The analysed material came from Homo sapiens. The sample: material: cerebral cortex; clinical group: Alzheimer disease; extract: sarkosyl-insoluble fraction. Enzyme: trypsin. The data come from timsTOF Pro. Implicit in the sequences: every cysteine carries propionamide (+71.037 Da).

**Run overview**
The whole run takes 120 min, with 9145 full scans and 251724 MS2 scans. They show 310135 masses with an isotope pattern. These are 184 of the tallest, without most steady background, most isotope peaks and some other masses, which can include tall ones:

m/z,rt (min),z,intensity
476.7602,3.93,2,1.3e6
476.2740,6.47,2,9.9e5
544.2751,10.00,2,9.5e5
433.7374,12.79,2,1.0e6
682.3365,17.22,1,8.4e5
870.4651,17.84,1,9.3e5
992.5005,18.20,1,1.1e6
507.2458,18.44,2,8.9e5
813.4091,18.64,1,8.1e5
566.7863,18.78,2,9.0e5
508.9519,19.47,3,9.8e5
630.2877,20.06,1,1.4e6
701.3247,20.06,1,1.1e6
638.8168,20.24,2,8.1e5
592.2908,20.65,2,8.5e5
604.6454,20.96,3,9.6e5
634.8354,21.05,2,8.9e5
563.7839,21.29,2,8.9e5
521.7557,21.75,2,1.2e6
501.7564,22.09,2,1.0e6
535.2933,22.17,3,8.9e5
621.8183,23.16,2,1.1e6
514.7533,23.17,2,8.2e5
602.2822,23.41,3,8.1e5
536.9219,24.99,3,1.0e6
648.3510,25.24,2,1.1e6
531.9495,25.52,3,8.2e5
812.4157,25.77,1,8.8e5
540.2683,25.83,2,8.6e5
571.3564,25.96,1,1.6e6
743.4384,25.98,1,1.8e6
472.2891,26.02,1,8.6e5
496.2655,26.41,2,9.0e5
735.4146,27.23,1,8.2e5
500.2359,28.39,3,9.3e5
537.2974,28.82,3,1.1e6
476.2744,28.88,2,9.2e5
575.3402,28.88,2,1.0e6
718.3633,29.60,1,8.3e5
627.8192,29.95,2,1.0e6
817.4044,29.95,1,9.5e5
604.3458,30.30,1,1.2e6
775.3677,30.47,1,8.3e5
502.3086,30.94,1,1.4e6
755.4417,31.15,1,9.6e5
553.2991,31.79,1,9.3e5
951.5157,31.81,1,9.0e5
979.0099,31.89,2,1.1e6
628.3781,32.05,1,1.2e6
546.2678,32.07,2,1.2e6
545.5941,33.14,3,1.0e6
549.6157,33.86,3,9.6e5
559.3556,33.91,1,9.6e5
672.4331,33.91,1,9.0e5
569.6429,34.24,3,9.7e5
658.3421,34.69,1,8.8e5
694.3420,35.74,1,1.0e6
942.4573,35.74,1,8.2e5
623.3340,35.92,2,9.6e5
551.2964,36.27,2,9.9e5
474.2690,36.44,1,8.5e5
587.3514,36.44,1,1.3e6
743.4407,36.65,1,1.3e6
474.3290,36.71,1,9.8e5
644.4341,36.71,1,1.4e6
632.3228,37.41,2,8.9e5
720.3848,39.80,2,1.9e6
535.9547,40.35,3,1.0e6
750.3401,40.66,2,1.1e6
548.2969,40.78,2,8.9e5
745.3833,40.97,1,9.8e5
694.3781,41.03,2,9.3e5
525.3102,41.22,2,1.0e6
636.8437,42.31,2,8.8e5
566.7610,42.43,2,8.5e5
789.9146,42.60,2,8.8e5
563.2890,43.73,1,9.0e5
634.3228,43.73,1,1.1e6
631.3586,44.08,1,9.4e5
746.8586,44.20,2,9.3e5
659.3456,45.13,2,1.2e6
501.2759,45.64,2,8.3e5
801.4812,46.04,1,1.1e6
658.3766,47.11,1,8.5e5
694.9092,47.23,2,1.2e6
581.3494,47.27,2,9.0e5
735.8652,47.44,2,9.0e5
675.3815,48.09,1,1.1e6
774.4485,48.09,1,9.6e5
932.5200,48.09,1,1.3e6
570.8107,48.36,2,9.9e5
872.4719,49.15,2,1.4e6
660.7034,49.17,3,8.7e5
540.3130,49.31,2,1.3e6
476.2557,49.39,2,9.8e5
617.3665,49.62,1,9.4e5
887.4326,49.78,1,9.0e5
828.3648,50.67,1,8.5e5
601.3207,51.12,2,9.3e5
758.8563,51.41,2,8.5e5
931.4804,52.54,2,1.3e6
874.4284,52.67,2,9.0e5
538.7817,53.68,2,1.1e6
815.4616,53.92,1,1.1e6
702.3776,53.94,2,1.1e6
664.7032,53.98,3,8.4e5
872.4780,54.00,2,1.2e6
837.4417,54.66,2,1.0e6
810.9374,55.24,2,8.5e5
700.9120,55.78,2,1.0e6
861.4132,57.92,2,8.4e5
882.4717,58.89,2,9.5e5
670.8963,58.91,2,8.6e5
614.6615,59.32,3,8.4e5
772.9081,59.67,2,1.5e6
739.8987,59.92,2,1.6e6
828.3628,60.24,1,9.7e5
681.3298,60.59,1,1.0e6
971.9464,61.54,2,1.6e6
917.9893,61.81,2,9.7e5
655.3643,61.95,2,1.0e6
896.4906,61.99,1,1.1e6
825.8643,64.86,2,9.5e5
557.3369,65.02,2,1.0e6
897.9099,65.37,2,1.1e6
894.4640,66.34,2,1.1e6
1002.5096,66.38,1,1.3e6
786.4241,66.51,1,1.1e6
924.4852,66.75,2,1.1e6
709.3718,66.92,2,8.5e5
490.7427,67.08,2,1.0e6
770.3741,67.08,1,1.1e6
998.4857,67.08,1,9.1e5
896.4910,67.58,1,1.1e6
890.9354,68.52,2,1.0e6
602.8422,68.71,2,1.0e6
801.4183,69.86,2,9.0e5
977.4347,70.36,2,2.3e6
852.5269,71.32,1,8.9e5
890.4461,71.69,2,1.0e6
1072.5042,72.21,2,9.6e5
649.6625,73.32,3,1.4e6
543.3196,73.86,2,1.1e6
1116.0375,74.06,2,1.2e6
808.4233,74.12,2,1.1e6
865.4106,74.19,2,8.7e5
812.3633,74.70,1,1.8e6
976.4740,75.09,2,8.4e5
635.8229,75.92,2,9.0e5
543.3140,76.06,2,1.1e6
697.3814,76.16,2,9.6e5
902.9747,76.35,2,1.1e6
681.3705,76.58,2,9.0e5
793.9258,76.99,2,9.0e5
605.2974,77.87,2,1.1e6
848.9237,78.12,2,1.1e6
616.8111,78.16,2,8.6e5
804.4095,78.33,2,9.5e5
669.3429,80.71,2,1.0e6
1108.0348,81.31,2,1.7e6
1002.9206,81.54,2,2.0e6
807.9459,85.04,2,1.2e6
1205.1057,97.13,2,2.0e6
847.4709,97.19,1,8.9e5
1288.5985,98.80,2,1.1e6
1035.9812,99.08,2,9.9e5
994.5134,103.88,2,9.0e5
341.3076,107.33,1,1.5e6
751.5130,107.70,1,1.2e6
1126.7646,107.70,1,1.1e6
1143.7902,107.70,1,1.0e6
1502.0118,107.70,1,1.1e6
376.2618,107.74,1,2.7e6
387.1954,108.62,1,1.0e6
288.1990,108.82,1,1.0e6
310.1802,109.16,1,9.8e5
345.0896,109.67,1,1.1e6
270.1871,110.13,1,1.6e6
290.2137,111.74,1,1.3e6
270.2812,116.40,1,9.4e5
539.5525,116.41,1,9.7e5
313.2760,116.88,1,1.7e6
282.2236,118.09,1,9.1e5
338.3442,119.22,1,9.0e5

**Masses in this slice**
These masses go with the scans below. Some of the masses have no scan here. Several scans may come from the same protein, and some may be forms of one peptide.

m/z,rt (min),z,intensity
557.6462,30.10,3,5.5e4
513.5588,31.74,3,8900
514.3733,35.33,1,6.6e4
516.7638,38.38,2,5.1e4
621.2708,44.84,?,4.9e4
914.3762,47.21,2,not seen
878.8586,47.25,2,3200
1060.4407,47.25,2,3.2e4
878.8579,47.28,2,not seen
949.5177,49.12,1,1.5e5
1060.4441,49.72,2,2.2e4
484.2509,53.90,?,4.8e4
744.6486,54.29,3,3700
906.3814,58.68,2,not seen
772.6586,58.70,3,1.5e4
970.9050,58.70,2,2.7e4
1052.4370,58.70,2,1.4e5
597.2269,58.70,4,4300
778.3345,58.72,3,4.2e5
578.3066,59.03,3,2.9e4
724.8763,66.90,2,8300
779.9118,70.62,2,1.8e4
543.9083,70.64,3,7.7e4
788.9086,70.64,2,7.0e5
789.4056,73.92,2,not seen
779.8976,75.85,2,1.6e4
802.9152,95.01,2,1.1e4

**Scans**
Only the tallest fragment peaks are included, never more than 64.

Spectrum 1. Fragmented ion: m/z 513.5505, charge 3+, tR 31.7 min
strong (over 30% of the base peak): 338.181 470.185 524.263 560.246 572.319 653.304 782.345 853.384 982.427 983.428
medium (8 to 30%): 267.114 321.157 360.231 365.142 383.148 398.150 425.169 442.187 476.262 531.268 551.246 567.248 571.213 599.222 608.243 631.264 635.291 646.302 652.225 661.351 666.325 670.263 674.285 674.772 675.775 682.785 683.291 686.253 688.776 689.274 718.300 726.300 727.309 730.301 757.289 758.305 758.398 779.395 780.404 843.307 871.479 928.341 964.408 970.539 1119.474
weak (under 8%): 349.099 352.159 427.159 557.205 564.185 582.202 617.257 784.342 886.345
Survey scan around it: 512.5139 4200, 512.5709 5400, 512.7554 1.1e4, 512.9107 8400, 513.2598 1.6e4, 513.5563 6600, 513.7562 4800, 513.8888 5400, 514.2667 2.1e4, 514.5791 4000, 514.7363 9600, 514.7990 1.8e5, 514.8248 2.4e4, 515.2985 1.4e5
Proposed sequence: SSNMHEAEEWYR, 99%
Protein: Glial fibrillary acidic protein (GFAP, P14136)
Peaks accounted for: 653.304 (y4) | 524.263 (y3) | 983.428 (y7 13C) | 853.384 (y6) | 982.427 (y7) | 560.246 (y8^2) | 782.345 (y5) | 338.181 (y2) | 1119.474 (y8) | 726.300 (y11^2) | 964.408 (y7-H2O) | 686.253 (b6) | 757.289 (b7) | 674.285 (y10-NH3^2) | 635.291 (y4-H2O) | 551.246 (y8-H2O^2) | 398.150 (internal MHE) | 321.157 (y2-NH3) | 682.785 (y10^2) | 383.148 (internal NMH) | 557.205 (b5) | 886.345 (b8) | 617.257 (y9-NH3^2)

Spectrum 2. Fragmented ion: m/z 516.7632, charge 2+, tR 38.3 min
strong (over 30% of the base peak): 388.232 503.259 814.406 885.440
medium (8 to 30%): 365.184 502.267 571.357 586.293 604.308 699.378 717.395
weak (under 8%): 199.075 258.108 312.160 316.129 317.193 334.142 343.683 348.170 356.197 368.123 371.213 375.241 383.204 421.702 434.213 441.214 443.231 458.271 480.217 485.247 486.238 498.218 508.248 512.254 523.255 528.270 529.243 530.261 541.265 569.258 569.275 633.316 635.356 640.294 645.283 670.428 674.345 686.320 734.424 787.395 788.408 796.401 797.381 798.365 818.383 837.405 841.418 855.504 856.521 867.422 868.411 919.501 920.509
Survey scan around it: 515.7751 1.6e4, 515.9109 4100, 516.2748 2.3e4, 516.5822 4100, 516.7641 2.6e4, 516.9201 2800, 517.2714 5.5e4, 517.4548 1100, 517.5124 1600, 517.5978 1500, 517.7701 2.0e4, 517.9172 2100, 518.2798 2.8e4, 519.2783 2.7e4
Proposed sequence: FADLT[Dehydrated]DAAAR, 70% or FAD[Dehydrated]LTDAAAR, 20%
Protein: Glial fibrillary acidic protein (GFAP, P14136)
Fragments explained for the first candidate: 814.406 (y8) | 885.440 (y9) | 503.259 (y5) | 388.232 (y4) | 699.378 (y7) | 586.293 (y6) | 502.267 (a5) | 796.401 (y8-H2O) | 316.129 (b3-H2O) | 317.193 (y3) | 867.422 (y9-H2O) | 434.213 (y9-H2O^2) | 334.142 (b3) | 485.247 (y5-H2O) | 868.411 (y9-NH3) | 797.381 (y8-NH3) | 512.254 (b5-H2O) | 645.283 (b6) | 258.108 (internal DAA) | 530.261 (b5) | 443.231 (y9^2) | 486.238 (y5-NH3) | 508.248 (p-NH3^2) | 569.275 (y6-NH3)

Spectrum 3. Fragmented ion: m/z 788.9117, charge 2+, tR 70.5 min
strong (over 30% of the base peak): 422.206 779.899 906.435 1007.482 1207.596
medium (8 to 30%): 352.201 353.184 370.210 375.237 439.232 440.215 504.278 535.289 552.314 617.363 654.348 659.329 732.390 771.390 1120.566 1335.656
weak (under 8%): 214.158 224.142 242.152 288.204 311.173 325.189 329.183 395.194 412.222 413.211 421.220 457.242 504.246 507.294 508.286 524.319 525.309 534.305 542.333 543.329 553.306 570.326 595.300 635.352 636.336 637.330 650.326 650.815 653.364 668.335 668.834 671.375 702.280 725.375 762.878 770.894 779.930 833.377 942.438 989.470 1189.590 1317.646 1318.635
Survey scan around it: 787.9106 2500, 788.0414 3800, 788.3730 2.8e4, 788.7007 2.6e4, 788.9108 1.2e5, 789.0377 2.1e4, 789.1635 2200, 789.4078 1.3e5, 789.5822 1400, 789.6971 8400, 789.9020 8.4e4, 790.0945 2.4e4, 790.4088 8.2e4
Proposed sequence: QLQSLTCDLESLR, 99%
Protein: Glial fibrillary acidic protein (GFAP, P14136)
Peaks accounted for: 1007.482 (y8) | 779.899 (p-H2O^2) | 906.435 (y7) | 1207.596 (y10) | 353.184 (b3-NH3) | 617.363 (y5) | 732.390 (y6) | 1120.566 (y9) | 1335.656 (y11) | 440.215 (b4-NH3) | 375.237 (y3) | 370.210 (b3) | 504.278 (y4) | 659.329 (y11-H2O^2) | 654.348 (b6-NH3) | 552.314 (b5-H2O) | 352.201 (b3-H2O) | 439.232 (b4-H2O) | 457.242 (b4) | 242.152 (b2) | 1318.635 (y11-NH3) | 668.834 (y11^2 13C) | 668.335 (y11^2) | 214.158 (a2) | 570.326 (b5) | 653.364 (b6-H2O) | 311.173 (internal LQS-H2O) | 504.246 (y8^2) | 1189.590 (y10-H2O) | 329.183 (internal LQS) | 595.300 (y10-H2O^2) | 989.470 (y8-H2O) | 542.333 (a5) | 1317.646 (y11-H2O) | 671.375 (b6) | 288.204 (y2) | 942.438 (b8-H2O) | 224.142 (b2-H2O)

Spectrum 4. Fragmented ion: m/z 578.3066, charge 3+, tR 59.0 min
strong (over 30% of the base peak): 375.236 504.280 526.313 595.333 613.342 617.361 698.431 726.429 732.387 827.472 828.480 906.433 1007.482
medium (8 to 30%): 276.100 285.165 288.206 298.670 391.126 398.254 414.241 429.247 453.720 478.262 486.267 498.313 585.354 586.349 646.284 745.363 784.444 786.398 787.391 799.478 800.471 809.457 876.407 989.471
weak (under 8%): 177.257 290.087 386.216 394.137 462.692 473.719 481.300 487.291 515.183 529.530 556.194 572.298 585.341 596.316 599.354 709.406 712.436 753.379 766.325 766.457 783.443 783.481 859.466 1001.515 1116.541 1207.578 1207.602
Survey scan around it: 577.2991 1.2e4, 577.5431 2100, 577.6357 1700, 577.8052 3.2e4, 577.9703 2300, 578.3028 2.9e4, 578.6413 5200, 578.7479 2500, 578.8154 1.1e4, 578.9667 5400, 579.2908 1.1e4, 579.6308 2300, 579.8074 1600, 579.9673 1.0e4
Relative to scan 3, the neutral mass is about 156.09 Da heavier. Recurring here: scan 3's y2, y3, y4, y5, y6, y7, y8 and y10. Moved by the same mass: that scan's b4 to 613.342 (b5 here), b5 to 726.429 (b6 here), b6 to 827.472 (b7 here).
Proposed sequence: RQLQSLTCDLESLR, 99%
Protein: Glial fibrillary acidic protein (GFAP, P14136)
Peaks accounted for: 732.387 (y6) | 613.342 (b5) | 617.361 (y5) | 906.433 (y7) | 1007.482 (y8) | 504.280 (y4) | 726.429 (b6) | 526.313 (b4) | 595.333 (b5-H2O) | 698.431 (a6) | 375.236 (y3) | 827.472 (b7) | 398.254 (b3) | 809.457 (b7-H2O) | 799.478 (a7) | 414.241 (b7^2) | 498.313 (a4) | 989.471 (y8-H2O) | 391.126 (internal TCD) | 288.206 (y2) | 486.267 (y4-H2O) | 453.720 (y7^2) | 276.100 (internal TC) | 285.165 (b2) | 572.298 (p-H2O^3) | 1207.602 (y10) | 1001.515 (b8) | 1116.541 (b9) | 599.354 (y5-H2O) | 596.316 (b5-NH3) | 709.406 (b6-NH3)
Likely co-fragmented peptide: KDCEVVMM[Oxidation]IGLPGAGK (3+, m/z 578.96): 429.247 (y5) | 646.284 (b5) | 712.436 (y8) | 859.466 (y9)

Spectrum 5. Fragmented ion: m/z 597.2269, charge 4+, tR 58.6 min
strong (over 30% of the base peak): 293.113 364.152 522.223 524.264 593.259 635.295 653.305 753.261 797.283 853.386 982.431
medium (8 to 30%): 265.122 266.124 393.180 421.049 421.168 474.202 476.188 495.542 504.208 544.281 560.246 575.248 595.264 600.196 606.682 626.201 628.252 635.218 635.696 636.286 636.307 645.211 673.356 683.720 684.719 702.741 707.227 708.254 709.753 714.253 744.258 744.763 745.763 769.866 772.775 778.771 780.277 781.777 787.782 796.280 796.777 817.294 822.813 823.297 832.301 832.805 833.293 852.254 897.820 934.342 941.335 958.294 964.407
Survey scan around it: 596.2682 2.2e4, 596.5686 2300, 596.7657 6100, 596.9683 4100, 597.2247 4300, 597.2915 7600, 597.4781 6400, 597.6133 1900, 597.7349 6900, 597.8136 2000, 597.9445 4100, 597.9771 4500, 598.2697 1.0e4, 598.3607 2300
Proposed sequence: no confident match

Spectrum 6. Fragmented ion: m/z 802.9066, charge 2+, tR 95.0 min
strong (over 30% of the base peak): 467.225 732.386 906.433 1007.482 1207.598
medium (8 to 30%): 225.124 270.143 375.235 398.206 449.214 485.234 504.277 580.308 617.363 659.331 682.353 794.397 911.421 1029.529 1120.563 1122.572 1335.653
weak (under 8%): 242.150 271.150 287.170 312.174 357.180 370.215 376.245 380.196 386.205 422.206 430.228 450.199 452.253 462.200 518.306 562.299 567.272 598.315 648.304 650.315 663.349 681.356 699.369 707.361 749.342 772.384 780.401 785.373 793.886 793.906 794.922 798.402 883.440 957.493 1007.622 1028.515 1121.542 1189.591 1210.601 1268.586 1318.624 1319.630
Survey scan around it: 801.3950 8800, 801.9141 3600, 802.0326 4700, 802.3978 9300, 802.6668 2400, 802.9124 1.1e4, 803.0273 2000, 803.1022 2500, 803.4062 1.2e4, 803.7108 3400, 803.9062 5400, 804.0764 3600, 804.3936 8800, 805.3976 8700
Relative to scan 3, the neutral mass is about 27.99 Da heavier. Shared peaks include scan 3's y4, y5, y6, y7, y8, y9, y10 and y11. Shifted by that mass: scan 3's b2 to 270.143, b3 to 398.206, b4 to 485.234, b5 to 598.315, b6 to 699.369.
Proposed sequence: [Formyl]-QLQSLTCDLESLR, 90%
Protein: Glial fibrillary acidic protein (GFAP, P14136)
Peaks accounted for: 1007.482 (y8) | 1207.598 (y10) | 906.433 (y7) | 467.225 (b4-H2O) | 732.386 (y6) | 1120.563 (y9) | 617.363 (y5) | 375.235 (y3) | 485.234 (b4) | 398.206 (b3) | 580.308 (b5-H2O) | 504.277 (y4) | 270.143 (b2) | 1335.653 (y11) | 659.331 (y11-H2O^2) | 598.315 (b5) | 699.369 (b6) | 681.356 (b6-H2O) | 380.196 (b3-H2O) | 1319.630 (y11-NH3 13C) | 1318.624 (y11-NH3) | 1189.591 (y10-H2O) | 430.228 (internal QSLT) | 242.150 (a2)

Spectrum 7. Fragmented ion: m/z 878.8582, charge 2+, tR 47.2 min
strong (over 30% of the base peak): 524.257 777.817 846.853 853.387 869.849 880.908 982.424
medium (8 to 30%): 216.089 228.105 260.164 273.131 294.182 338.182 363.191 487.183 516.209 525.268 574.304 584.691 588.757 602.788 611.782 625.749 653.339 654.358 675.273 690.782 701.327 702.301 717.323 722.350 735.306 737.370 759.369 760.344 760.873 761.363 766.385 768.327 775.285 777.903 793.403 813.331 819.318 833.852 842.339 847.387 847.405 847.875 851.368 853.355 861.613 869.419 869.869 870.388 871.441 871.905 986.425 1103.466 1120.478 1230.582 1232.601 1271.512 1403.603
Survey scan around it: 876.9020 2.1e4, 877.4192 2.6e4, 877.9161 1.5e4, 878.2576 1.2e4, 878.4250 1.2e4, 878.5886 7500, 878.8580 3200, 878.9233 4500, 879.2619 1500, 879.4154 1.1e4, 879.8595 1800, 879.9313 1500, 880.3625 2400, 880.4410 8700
Proposed sequence: MASSNM[Oxidation]HEAEEWYR, 40%
Protein: Glial fibrillary acidic protein (GFAP, P14136), if the peptide is right
Peaks accounted for: 846.853 (p-CH4SO^2) | 777.817 (y12^2) | 524.257 (y3) | 869.849 (p-H2O^2) | 982.424 (y7) | 853.387 (y6) | 690.782 (y10^2) | 516.209 (internal AEEW) | 338.182 (y2) | 775.285 (b7) | 813.331 (y13^2) | 1403.603 (y11-CH4SO)

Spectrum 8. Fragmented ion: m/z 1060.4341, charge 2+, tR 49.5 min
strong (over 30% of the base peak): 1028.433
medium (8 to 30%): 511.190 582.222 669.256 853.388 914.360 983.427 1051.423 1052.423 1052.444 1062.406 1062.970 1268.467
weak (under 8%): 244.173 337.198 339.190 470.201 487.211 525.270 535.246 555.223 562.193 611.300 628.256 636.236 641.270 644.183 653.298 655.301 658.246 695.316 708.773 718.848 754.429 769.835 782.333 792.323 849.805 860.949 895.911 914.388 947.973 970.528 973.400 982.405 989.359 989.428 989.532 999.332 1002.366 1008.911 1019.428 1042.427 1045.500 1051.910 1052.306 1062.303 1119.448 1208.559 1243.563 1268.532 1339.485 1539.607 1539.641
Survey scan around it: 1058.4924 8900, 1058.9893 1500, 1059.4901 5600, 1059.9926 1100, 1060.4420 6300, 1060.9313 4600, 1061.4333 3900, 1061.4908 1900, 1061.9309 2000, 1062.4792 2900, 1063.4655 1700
Against scan 1, this peptide measures about 581.22 Da heavier. Shared peaks include that scan's y4, y5 and y6.
Proposed sequence: YEAM[Oxidation]ASSNMHEAEEWYR, 70%
Protein: Glial fibrillary acidic protein (GFAP, P14136), if the peptide is right
Peaks accounted for: 1028.433 (p-CH4SO^2) | 853.388 (y6) | 511.190 (b4) | 1051.423 (p-H2O^2) | 582.222 (b5) | 669.256 (b6) | 1051.910 (p-NH3^2) | 914.388 (y15^2) | 653.298 (y4) | 769.835 (y12^2) | 782.333 (y5)

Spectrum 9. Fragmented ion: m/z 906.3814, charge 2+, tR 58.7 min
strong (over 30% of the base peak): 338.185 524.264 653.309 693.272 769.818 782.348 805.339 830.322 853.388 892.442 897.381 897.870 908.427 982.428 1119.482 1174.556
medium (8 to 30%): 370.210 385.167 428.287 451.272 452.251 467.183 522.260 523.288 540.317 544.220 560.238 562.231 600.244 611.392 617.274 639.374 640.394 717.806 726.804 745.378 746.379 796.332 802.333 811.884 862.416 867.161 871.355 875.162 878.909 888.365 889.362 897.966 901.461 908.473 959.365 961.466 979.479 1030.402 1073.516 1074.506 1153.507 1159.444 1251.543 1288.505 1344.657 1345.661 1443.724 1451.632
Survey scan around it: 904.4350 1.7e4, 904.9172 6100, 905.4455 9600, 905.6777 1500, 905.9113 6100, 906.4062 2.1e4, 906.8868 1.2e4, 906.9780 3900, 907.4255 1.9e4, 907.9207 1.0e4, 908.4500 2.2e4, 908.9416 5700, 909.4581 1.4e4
Against scan 1, the neutral mass is about 273.12 Da heavier. Recurring here: scan 1's y2, y3, y4, y5, y6, y7, y8 and y8^2. Moved by the same mass: scan 1's b5 to 830.322 (b8 here), b6 to 959.365 (b9 here), b7 to 1030.402 (b10 here), b8 to 1159.444 (b11 here).
Proposed sequence: AMASSNMHEAEEWYR, 99%
Protein: Glial fibrillary acidic protein (GFAP, P14136)
Peaks accounted for: 1119.482 (y8) | 897.870 (p-NH3^2) | 982.428 (y7) | 853.388 (y6) | 805.339 (y13^2) | 782.348 (y5) | 524.264 (y3) | 769.818 (y12^2) | 897.381 (p-H2O^2) | 653.309 (y4) | 830.322 (b8) | 338.185 (y2) | 693.272 (b7) | 959.365 (b9) | 802.333 (a8) | 1030.402 (b10) | 1159.444 (b11) | 560.238 (y8^2) | 562.231 (b6) | 796.332 (y13-H2O^2) | 544.220 (b6-H2O) | 1288.505 (b12)

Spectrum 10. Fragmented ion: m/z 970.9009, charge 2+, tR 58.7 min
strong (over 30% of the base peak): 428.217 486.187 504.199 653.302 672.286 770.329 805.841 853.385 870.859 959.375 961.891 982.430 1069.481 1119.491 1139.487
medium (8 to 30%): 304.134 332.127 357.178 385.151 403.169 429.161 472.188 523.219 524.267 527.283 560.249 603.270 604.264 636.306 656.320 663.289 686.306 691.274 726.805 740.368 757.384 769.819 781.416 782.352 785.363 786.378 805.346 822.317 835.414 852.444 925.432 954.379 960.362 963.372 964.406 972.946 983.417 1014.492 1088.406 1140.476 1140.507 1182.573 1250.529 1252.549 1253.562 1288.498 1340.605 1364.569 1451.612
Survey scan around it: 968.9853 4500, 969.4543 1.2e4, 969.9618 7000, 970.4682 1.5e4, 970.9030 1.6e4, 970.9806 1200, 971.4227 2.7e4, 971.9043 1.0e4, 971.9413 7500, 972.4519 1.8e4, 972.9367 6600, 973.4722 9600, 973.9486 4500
Against scan 9, this peptide measures about 129.04 Da heavier. Shared peaks include that scan's y4, y5, y6, y7, y8, y8^2, y12^2 and y13^2. Moved by the same mass: scan 9's b6 to 691.274 (b7 here), b7 to 822.317 (b8 here), b8 to 959.375 (b9 here), b9 to 1088.406 (b10 here), b11 to 1288.498 (b12 here).
Proposed sequence: EAMASSNMHEAEEWYR, 99%
Protein: Glial fibrillary acidic protein (GFAP, P14136)
Peaks accounted for: 961.891 (p-H2O^2) | 1119.491 (y8) | 982.430 (y7) | 853.385 (y6) | 653.302 (y4) | 870.859 (y14^2) | 959.375 (b9) | 805.841 (y13^2 13C) | 524.267 (y3) | 805.346 (y13^2) | 332.127 (b3) | 1364.569 (y10) | 964.406 (y7-H2O) | 691.274 (b7) | 782.352 (y5) | 1088.406 (b10) | 1250.529 (y9) | 472.188 (b5-H2O) | 1451.612 (y11) | 769.819 (y12^2) | 304.134 (a3) | 403.169 (b4) | 1288.498 (b12) | 385.151 (b4-H2O) | 822.317 (b8) | 560.249 (y8^2)

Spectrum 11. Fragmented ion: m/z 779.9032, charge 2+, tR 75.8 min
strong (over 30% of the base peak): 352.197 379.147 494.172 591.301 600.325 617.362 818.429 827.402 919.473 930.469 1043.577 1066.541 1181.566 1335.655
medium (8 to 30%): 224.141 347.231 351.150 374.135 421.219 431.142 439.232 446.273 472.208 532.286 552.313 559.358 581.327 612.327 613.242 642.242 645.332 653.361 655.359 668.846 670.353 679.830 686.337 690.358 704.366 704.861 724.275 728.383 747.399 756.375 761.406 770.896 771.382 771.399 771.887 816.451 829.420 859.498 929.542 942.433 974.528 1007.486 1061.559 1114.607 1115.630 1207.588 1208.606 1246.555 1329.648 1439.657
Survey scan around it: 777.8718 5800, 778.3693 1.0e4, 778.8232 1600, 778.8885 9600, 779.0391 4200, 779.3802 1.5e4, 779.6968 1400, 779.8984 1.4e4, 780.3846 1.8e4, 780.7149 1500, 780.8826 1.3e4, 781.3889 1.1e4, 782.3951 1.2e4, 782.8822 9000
Proposed sequence: no confident match

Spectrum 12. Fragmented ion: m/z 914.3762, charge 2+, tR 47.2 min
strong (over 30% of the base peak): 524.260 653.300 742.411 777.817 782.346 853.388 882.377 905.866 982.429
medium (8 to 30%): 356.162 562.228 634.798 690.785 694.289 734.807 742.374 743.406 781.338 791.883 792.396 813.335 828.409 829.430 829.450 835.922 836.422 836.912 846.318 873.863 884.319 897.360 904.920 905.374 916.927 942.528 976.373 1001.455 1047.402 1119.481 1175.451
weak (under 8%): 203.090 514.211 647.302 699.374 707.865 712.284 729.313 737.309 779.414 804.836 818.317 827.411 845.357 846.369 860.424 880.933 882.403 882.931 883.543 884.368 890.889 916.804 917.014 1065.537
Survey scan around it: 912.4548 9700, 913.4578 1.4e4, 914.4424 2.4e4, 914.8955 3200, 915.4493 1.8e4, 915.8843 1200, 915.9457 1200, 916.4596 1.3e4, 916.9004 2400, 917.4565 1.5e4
Relative to scan 9, this peptide measures about 15.99 Da heavier. The peaks in common include scan 9's b6, y3, y4, y5, y6, y7 and y8. Moved by the same mass, divided by the ion's charge: that scan's b8 to 846.318, b11 to 1175.451, y12^2 to 777.817, y13^2 to 813.335.
Proposed sequence: AMASSNM[Oxidation]HEAEEWYR, 99%
Protein: Glial fibrillary acidic protein (GFAP, P14136)
Peaks accounted for: 882.377 (p-CH4SO^2) | 905.866 (p-NH3^2) | 982.429 (y7) | 777.817 (y12^2) | 782.346 (y5) | 853.388 (y6) | 653.300 (y4) | 524.260 (y3) | 813.335 (y13^2) | 905.374 (p-H2O^2) | 1119.481 (y8) | 690.785 (y10^2) | 781.338 (y13-CH4SO^2) | 846.318 (b8) | 562.228 (b6) | 1175.451 (b11) | 818.317 (b14-H2O^2)

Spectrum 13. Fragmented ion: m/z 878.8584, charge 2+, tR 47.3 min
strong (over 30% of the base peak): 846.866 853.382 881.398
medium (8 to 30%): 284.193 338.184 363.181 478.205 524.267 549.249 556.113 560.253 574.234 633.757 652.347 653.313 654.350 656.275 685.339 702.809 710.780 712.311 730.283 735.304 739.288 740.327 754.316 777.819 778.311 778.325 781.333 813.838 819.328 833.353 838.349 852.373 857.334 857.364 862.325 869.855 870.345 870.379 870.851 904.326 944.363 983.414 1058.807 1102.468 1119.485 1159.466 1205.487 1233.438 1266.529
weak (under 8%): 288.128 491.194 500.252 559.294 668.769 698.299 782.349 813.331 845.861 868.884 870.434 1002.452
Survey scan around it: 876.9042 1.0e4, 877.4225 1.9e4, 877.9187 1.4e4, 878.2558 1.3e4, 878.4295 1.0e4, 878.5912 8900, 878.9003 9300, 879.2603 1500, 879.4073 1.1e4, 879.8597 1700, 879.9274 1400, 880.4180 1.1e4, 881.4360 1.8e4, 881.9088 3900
Relative to scan 12, the neutral mass is about 71.04 Da lighter. Recurring here: that scan's y3, y4, y5, y6, y8, y12^2 and y13^2. Moved by the same mass: that scan's b6 to 491.194 (b5 here).
Proposed sequence: MASSNM[Oxidation]HEAEEWYR, 99%
Protein: Glial fibrillary acidic protein (GFAP, P14136)
Peaks accounted for: 853.382 (y6) | 870.851 (p-NH3^2 13C) | 524.267 (y3) | 869.855 (p-H2O^2) | 778.325 (y12^2 13C) | 904.326 (b8) | 870.345 (p-NH3^2) | 560.253 (y8^2) | 338.184 (y2) | 777.819 (y12^2) | 1266.529 (y9) | 653.313 (y4) | 1102.468 (y8-NH3) | 1119.485 (y8) | 1233.438 (b11) | 781.333 (y13-CH4SO^2) | 574.234 (b6-CH4SO) | 633.757 (y9^2) | 491.194 (b5) | 782.349 (y5) | 813.331 (y13^2)

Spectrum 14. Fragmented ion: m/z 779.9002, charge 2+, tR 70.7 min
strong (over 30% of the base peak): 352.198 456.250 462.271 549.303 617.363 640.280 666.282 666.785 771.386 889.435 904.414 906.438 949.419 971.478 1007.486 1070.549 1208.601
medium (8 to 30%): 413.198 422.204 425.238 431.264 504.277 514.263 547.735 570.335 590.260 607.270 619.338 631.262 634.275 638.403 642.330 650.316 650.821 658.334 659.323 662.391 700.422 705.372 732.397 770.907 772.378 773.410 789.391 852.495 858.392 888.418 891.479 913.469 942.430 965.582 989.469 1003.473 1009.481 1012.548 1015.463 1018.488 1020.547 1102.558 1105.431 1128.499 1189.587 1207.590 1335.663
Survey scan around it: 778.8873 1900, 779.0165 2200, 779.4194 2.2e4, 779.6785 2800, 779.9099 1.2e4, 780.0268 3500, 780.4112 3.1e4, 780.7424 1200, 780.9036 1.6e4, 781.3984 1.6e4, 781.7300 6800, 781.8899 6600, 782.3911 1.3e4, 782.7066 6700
Proposed sequence: no reliable match

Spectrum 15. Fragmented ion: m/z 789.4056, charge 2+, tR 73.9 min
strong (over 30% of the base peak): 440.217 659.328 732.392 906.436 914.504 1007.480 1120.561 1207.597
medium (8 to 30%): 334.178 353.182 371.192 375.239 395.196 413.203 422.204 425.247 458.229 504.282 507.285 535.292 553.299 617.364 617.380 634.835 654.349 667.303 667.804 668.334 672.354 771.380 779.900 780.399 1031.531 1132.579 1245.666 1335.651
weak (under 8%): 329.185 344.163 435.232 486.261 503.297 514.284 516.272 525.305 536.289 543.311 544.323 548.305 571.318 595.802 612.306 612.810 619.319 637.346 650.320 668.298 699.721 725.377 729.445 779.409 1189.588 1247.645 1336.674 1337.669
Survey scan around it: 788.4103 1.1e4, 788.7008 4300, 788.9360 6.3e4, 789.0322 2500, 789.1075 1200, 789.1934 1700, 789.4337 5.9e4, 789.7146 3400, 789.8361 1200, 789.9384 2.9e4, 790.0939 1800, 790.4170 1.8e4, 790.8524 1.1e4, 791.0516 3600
Against scan 3, this peptide measures about 0.99 Da heavier. Recurring here: that scan's y5, y6, y7, y8, y9, y10, y11 and y11^2. Shifted by that mass: scan 3's b3 to 371.192, b4 to 458.229, b5 to 571.318, b6 to 672.354.
Proposed sequence: Q[Deamidated]LQSLTCDLESLR, 95%
Protein: Glial fibrillary acidic protein (GFAP, P14136)
Peaks accounted for: 1007.480 (y8) | 1207.597 (y10) | 906.436 (y7) | 732.392 (y6) | 659.328 (y11-H2O^2) | 440.217 (b4-H2O) | 1120.561 (y9) | 780.399 (p-H2O^2) | 375.239 (y3) | 668.334 (y11^2) | 1335.651 (y11) | 654.349 (b6-H2O) | 553.299 (b5-H2O) | 458.229 (b4) | 617.364 (y5) | 504.282 (y4) | 353.182 (b3-H2O) | 371.192 (b3) | 672.354 (b6) | 329.185 (internal LQS) | 571.318 (b5) | 1189.588 (y10-H2O) | 486.261 (y4-H2O) | 543.311 (a5)

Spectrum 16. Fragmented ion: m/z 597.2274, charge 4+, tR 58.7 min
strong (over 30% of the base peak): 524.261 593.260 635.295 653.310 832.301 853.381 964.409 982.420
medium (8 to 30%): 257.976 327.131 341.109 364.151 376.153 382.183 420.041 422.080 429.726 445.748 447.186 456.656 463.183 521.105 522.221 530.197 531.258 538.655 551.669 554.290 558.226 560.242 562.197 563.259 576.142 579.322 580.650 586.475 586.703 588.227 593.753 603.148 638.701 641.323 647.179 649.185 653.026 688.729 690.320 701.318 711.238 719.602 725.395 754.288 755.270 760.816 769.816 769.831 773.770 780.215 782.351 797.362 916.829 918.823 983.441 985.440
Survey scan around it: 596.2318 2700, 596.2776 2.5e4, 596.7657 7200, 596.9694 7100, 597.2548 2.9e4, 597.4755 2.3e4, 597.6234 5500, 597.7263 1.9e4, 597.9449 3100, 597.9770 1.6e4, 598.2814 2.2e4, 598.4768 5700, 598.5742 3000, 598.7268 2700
Proposed sequence: not identified

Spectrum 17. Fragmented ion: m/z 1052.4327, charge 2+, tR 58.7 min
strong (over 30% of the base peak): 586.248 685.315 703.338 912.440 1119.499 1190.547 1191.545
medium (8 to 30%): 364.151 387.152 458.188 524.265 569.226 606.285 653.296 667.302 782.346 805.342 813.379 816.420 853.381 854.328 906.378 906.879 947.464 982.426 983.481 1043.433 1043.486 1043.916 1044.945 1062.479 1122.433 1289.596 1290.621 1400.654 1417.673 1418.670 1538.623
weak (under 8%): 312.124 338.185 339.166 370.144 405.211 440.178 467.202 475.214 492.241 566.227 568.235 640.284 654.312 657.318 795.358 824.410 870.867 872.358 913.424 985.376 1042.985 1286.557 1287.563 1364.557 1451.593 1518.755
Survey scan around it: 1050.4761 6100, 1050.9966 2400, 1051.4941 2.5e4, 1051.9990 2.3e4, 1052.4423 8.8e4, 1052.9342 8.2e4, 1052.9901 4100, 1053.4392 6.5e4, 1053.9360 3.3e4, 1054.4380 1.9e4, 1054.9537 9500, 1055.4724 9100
Against scan 10, the neutral mass is about 163.06 Da heavier. The two peak together, so the shorter may have broken off the longer in the ion source. The peaks in common include scan 10's y5, y6, y7, y8, y10, y11, y13^2 and y14^2. Moved by the same mass: scan 10's b4 to 566.227 (b5 here), b7 to 854.328 (b8 here), b8 to 985.376 (b9 here), b9 to 1122.433 (b10 here).
Proposed sequence: YEAMASSNMHEAEEWYR, 99%
Protein: Glial fibrillary acidic protein (GFAP, P14136)
Peaks accounted for: 1119.499 (y8) | 853.381 (y6) | 1043.916 (p-NH3^2) | 653.296 (y4) | 906.879 (y15^2 13C) | 906.378 (y15^2) | 982.426 (y7) | 364.151 (b3) | 524.265 (y3) | 805.342 (y13^2) | 1122.433 (b10) | 1043.433 (p-H2O^2) | 782.346 (y5) | 854.328 (b8) | 1538.623 (y12) | 566.227 (b5) | 985.376 (b9) | 1451.593 (y11) | 338.185 (y2) | 870.867 (y14^2) | 1364.557 (y10)

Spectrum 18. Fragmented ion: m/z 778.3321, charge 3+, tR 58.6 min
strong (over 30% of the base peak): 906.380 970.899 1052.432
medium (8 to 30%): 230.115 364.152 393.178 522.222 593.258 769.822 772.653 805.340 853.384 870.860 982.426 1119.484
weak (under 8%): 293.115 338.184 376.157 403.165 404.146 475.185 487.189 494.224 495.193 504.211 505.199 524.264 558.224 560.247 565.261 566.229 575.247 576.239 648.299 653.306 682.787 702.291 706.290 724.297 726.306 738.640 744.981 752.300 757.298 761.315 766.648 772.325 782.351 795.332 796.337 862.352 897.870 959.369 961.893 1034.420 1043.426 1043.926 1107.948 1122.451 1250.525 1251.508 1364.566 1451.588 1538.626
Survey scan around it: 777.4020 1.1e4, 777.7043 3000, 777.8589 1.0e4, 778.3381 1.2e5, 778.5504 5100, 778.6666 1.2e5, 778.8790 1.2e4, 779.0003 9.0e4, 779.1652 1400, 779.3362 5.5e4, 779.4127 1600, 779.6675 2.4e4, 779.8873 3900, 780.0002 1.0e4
Against scan 17, the neutral mass is about 229.12 Da heavier. The two peak together, so the shorter may have broken off the longer in the ion source. Recurring here: that scan's y7, y8, y10, y11, y12, y13^2, y14^2 and y15^2.
Proposed sequence: TQYEAMASSNMHEAEEWYR, 99%
Protein: Glial fibrillary acidic protein (GFAP, P14136)
Peaks accounted for: 1052.432 (y17^2) | 906.380 (y15^2) | 970.899 (y16^2) | 805.340 (y13^2) | 870.860 (y14^2) | 769.822 (y12^2) | 393.178 (b3) | 230.115 (b2) | 522.222 (b4) | 982.426 (y7) | 853.384 (y6) | 593.258 (b5) | 1119.484 (y8) | 772.653 (p-NH3^3) | 364.152 (internal YEA) | 653.306 (y4) | 1043.926 (y17-NH3^2) | 726.306 (y11^2) | 524.264 (y3) | 782.351 (y5) | 961.893 (y16-H2O^2) | 724.297 (b6) | 293.115 (internal YE) | 505.199 (b4-NH3) | 1107.948 (y18-NH3^2) | 772.325 (p-H2O^3) | 560.247 (y8^2) | 575.247 (b5-H2O) | 576.239 (b5-NH3) | 494.224 (a4) | 504.211 (b4-H2O) | 1043.426 (y17-H2O^2) | 761.315 (y12-NH3^2) | 897.870 (y15-NH3^2) | 376.157 (b3-NH3) | 796.337 (y13-H2O^2) | 1538.626 (y12) | 706.290 (b6-H2O) | 565.261 (a5) | 338.184 (y2) | 795.332 (b7) | 495.193 (internal YEAM) | 1250.525 (y9) | 1364.566 (y10) | 682.787 (y10^2) | 1451.588 (y11) | 403.165 (internal EAMA) | 862.352 (y14-NH3^2)

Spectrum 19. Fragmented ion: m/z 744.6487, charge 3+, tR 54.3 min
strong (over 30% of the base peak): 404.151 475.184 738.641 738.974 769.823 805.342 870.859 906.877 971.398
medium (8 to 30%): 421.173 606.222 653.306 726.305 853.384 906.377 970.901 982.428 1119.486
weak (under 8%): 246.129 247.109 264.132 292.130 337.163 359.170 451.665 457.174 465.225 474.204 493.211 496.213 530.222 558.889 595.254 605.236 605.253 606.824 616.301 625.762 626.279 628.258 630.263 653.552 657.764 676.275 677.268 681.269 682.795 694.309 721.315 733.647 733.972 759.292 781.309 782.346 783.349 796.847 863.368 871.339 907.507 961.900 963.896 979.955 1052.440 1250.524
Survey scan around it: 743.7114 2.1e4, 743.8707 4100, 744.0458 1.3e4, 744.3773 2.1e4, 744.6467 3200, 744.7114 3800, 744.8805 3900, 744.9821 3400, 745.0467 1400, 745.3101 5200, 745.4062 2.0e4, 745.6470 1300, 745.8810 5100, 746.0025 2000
Compared with scan 18, the neutral mass is about 101.05 Da lighter. Recurring here: that scan's y10^2, y11^2, y12^2, y13^2, y14^2, y15^2, y16^2 and y17^2. Moved by the same mass: that scan's b3 to 292.130 (b2 here), b4 to 421.173 (b3 here).
Proposed sequence: QYEAMASSNMHEAEEWYR, 99%
Protein: Glial fibrillary acidic protein (GFAP, P14136)
Peaks accounted for: 738.974 (p-NH3^3) | 805.342 (y13^2) | 738.641 (p-H2O^3) | 769.823 (y12^2) | 475.184 (b4-NH3) | 870.859 (y14^2) | 906.877 (y15^2 13C) | 404.151 (b3-NH3) | 971.398 (y16^2 13C) | 906.377 (y15^2) | 970.901 (y16^2) | 421.173 (b3) | 726.305 (y11^2) | 1119.486 (y8) | 853.384 (y6) | 653.306 (y4) | 982.428 (y7) | 606.222 (b5-NH3) | 1052.440 (y17^2) | 264.132 (a2) | 474.204 (b4-H2O) | 783.349 (y5 13C) | 782.346 (y5) | 961.900 (y16-H2O^2) | 605.236 (b5-H2O) | 292.130 (b2) | 676.275 (b6-H2O) | 677.268 (b6-NH3) | 1250.524 (y9) | 681.269 (b12-H2O^2) | 682.795 (y10^2)

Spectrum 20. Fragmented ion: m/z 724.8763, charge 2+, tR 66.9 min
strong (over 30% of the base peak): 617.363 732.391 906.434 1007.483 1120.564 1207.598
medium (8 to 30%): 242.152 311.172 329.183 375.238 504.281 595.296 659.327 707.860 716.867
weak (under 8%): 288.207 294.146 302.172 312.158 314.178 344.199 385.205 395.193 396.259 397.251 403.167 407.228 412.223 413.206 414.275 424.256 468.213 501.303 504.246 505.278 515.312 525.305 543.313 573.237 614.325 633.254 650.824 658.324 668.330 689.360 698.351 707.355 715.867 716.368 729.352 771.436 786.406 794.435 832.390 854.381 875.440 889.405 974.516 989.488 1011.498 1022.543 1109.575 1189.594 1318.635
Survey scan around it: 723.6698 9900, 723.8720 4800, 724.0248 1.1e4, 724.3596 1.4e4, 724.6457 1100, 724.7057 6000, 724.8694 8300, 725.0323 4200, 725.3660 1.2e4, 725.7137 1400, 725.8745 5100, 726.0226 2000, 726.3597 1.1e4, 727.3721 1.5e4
Relative to scan 3, the neutral mass is about 128.07 Da lighter. Recurring here: scan 3's y5, y6, y7, y8, y8^2, y9, y10 and y11^2. Moved by the same mass: scan 3's b6 to 543.313 (b5 here).
Proposed sequence: LQSLTCDLESLR, 99%
Protein: Glial fibrillary acidic protein (GFAP, P14136)
Peaks accounted for: 1207.598 (y10) | 1007.483 (y8) | 906.434 (y7) | 732.391 (y6) | 617.363 (y5) | 1120.564 (y9) | 329.183 (b3) | 375.238 (y3) | 504.281 (y4) | 659.327 (y11-H2O^2) | 311.172 (b3-H2O) | 242.152 (b2) | 595.296 (y10-H2O^2) | 716.867 (p-NH3^2 13C) | 716.368 (p-NH3^2) | 715.867 (p-H2O^2) | 1318.635 (y11-NH3) | 424.256 (b4-H2O) | 312.158 (b3-NH3) | 1189.594 (y10-H2O) | 504.246 (y8^2) | 525.305 (b5-H2O) | 668.330 (y11^2) | 302.172 (internal SLT) | 543.313 (b5) | 889.405 (y7-NH3) | 989.488 (y8-H2O) | 403.167 (internal CDL) | 832.390 (b7) | 288.207 (y2)

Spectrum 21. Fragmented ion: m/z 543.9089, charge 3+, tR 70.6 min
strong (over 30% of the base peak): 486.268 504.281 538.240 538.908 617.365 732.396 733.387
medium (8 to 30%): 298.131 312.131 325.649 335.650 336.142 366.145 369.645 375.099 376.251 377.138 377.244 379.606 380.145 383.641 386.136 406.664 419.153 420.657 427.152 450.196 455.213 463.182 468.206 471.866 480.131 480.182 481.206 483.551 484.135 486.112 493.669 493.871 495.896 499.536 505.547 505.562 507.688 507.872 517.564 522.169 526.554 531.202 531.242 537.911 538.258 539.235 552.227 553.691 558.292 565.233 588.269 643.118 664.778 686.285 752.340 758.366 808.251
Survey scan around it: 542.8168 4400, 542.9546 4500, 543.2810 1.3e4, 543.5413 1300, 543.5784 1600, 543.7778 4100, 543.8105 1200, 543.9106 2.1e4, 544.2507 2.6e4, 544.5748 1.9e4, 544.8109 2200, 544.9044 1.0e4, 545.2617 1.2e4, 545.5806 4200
Proposed sequence: QLQSLTCDLESLR + an iron(III) ion in place of three protons (+52.911 Da) (site open), 30%
Protein: Glial fibrillary acidic protein (GFAP, P14136), if the peptide is right
Peaks accounted for: 617.365 (y5) | 538.240 (p-NH3^3) | 504.281 (y4) | 486.268 (y4-H2O) | 480.182 (y7^2) | 537.911 (p-H2O^3) | 686.285 (y11-NH3^2)

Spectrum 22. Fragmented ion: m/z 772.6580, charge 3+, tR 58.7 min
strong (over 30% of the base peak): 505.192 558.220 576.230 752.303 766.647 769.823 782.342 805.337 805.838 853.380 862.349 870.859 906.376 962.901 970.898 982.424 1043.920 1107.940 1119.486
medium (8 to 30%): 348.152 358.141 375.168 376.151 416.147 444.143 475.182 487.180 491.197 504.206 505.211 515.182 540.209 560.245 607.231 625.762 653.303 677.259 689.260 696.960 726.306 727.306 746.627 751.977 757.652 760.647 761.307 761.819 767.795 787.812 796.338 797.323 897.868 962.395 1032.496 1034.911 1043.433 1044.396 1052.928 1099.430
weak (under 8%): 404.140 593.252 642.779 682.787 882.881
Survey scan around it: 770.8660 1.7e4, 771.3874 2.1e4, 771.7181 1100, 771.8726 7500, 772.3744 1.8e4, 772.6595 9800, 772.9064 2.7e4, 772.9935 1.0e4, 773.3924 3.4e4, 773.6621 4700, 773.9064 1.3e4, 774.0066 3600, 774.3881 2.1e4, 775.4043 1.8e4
Against scan 18, the neutral mass is about 17.02 Da lighter. Shared peaks include scan 18's y8^2, y10^2, y11^2, y12^2, y13^2, y14^2, y15^2 and y16^2. Shifted by that mass: that scan's b3 to 376.151, b4 to 505.192, b5 to 576.230.
Proposed sequence: TQ[Ammonia-loss]YEAMASSNMHEAEEWYR, 55%
Protein: Glial fibrillary acidic protein (GFAP, P14136), if the peptide is right
Peaks accounted for: 1107.940 (y18^2) | 870.859 (y14^2) | 906.376 (y15^2) | 805.838 (y13^2 13C) | 769.823 (y12^2) | 805.337 (y13^2) | 766.647 (p-H2O^3) | 982.424 (y7) | 558.220 (b5-H2O) | 1043.920 (y17-NH3^2) | 970.898 (y16^2) | 505.192 (b4) | 576.230 (b5) | 962.901 (y16-NH3^2 13C) | 782.342 (y5) | 853.380 (y6) | 1119.486 (y8) | 862.349 (y14-NH3^2) | 376.151 (b3) | 761.307 (y12-NH3^2) | 653.303 (y4) | 560.245 (y8^2) | 897.868 (y15-NH3^2) | 487.180 (b4-H2O) | 475.182 (internal Q[Ammonia-loss]YEA) | 962.395 (y16-NH3^2) | 726.306 (y11^2) | 796.338 (y13-H2O^2) | 1043.433 (y17-H2O^2) | 1099.430 (y18-NH3^2) | 358.141 (b3-H2O) | 689.260 (b6-H2O) | 348.152 (a3) | 625.762 (y9^2) | 767.795 (b14^2) | 682.787 (y10^2)

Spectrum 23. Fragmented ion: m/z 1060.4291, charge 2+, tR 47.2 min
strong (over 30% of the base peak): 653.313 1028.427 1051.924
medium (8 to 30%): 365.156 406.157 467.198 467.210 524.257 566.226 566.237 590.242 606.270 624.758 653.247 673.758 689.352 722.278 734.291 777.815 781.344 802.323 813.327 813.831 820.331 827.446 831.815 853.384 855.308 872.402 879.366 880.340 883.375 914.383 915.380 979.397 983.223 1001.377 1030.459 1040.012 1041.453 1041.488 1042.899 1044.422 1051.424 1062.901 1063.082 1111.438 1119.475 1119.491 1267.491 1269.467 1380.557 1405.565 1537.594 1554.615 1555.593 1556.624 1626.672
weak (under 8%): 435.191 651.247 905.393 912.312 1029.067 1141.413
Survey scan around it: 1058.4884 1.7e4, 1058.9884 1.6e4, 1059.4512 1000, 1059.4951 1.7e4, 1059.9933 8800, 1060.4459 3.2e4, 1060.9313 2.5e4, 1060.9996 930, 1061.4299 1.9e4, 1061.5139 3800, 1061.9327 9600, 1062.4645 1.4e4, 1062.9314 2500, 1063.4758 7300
Against scan 17, this peptide measures about 15.99 Da heavier. Recurring here: scan 17's b5, y3, y6 and y8. Shifted by that mass, divided by the ion's charge: scan 17's b9 to 1001.377, y10 to 1380.557, y12 to 1554.615, y13^2 to 813.327, y15^2 to 914.383.
Proposed sequence: YEAMASSNM[Oxidation]HEAEEWYR, 99%
Protein: Glial fibrillary acidic protein (GFAP, P14136)
Peaks accounted for: 1028.427 (p-CH4SO^2) | 1051.924 (p-NH3^2) | 653.313 (y4) | 813.831 (y13^2 13C) | 1051.424 (p-H2O^2) | 853.384 (y6) | 813.327 (y13^2) | 1119.491 (y8) | 734.291 (b13^2) | 1267.491 (b11) | 1554.615 (y12) | 524.257 (y3) | 1001.377 (b9) | 624.758 (y9-H2O^2) | 777.815 (y12^2) | 722.278 (b7-H2O) | 1537.594 (y12-NH3) | 566.226 (b5) | 1380.557 (y10) | 914.383 (y15^2)

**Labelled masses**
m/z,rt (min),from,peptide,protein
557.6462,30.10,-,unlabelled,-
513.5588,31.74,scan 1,SSNMHEAEEWYR,GFAP
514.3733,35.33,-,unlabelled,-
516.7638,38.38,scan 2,FADLT[Dehydrated]DAAAR (site uncertain),GFAP
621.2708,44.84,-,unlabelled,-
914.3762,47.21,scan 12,AMASSNM[Oxidation]HEAEEWYR,GFAP
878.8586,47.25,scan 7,MASSNM[Oxidation]HEAEEWYR (only a guess),"GFAP, if the peptide is right"
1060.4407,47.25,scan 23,YEAMASSNM[Oxidation]HEAEEWYR,GFAP
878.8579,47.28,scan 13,MASSNM[Oxidation]HEAEEWYR,GFAP
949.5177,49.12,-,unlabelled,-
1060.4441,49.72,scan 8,YEAM[Oxidation]ASSNMHEAEEWYR (uncertain),"GFAP, if the peptide is right"
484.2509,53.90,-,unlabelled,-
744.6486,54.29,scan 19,QYEAMASSNMHEAEEWYR,GFAP
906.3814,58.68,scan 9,AMASSNMHEAEEWYR,GFAP
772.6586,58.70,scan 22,TQ[Ammonia-loss]YEAMASSNMHEAEEWYR (uncertain),"GFAP, if the peptide is right"
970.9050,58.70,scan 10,EAMASSNMHEAEEWYR,GFAP
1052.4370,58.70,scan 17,YEAMASSNMHEAEEWYR,GFAP
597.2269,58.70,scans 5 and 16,unlabelled,-
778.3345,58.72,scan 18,TQYEAMASSNMHEAEEWYR,GFAP
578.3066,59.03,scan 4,RQLQSLTCDLESLR,GFAP
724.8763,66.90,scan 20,LQSLTCDLESLR,GFAP
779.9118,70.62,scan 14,unlabelled,-
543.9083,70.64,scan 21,QLQSLTCDLESLR + an iron(III) ion in place of three protons (+52.911 Da) (site open) (only a guess),"GFAP, if the peptide is right"
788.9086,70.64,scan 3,QLQSLTCDLESLR,GFAP
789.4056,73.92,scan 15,Q[Deamidated]LQSLTCDLESLR,GFAP
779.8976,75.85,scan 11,unlabelled,-
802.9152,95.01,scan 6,[Formyl]-QLQSLTCDLESLR,GFAP

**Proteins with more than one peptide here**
- Scans 1, 2, 3, 4, 6, 9, 10, 12, 13, 15, 17, 18, 19, 20 and 23: 11 peptides of Glial fibrillary acidic protein (GFAP, P14136). These scans cover residues 240-258, 261-270 and 287-300 of its 432 residues. Scans 7, 8, 21 and 22 may belong here too.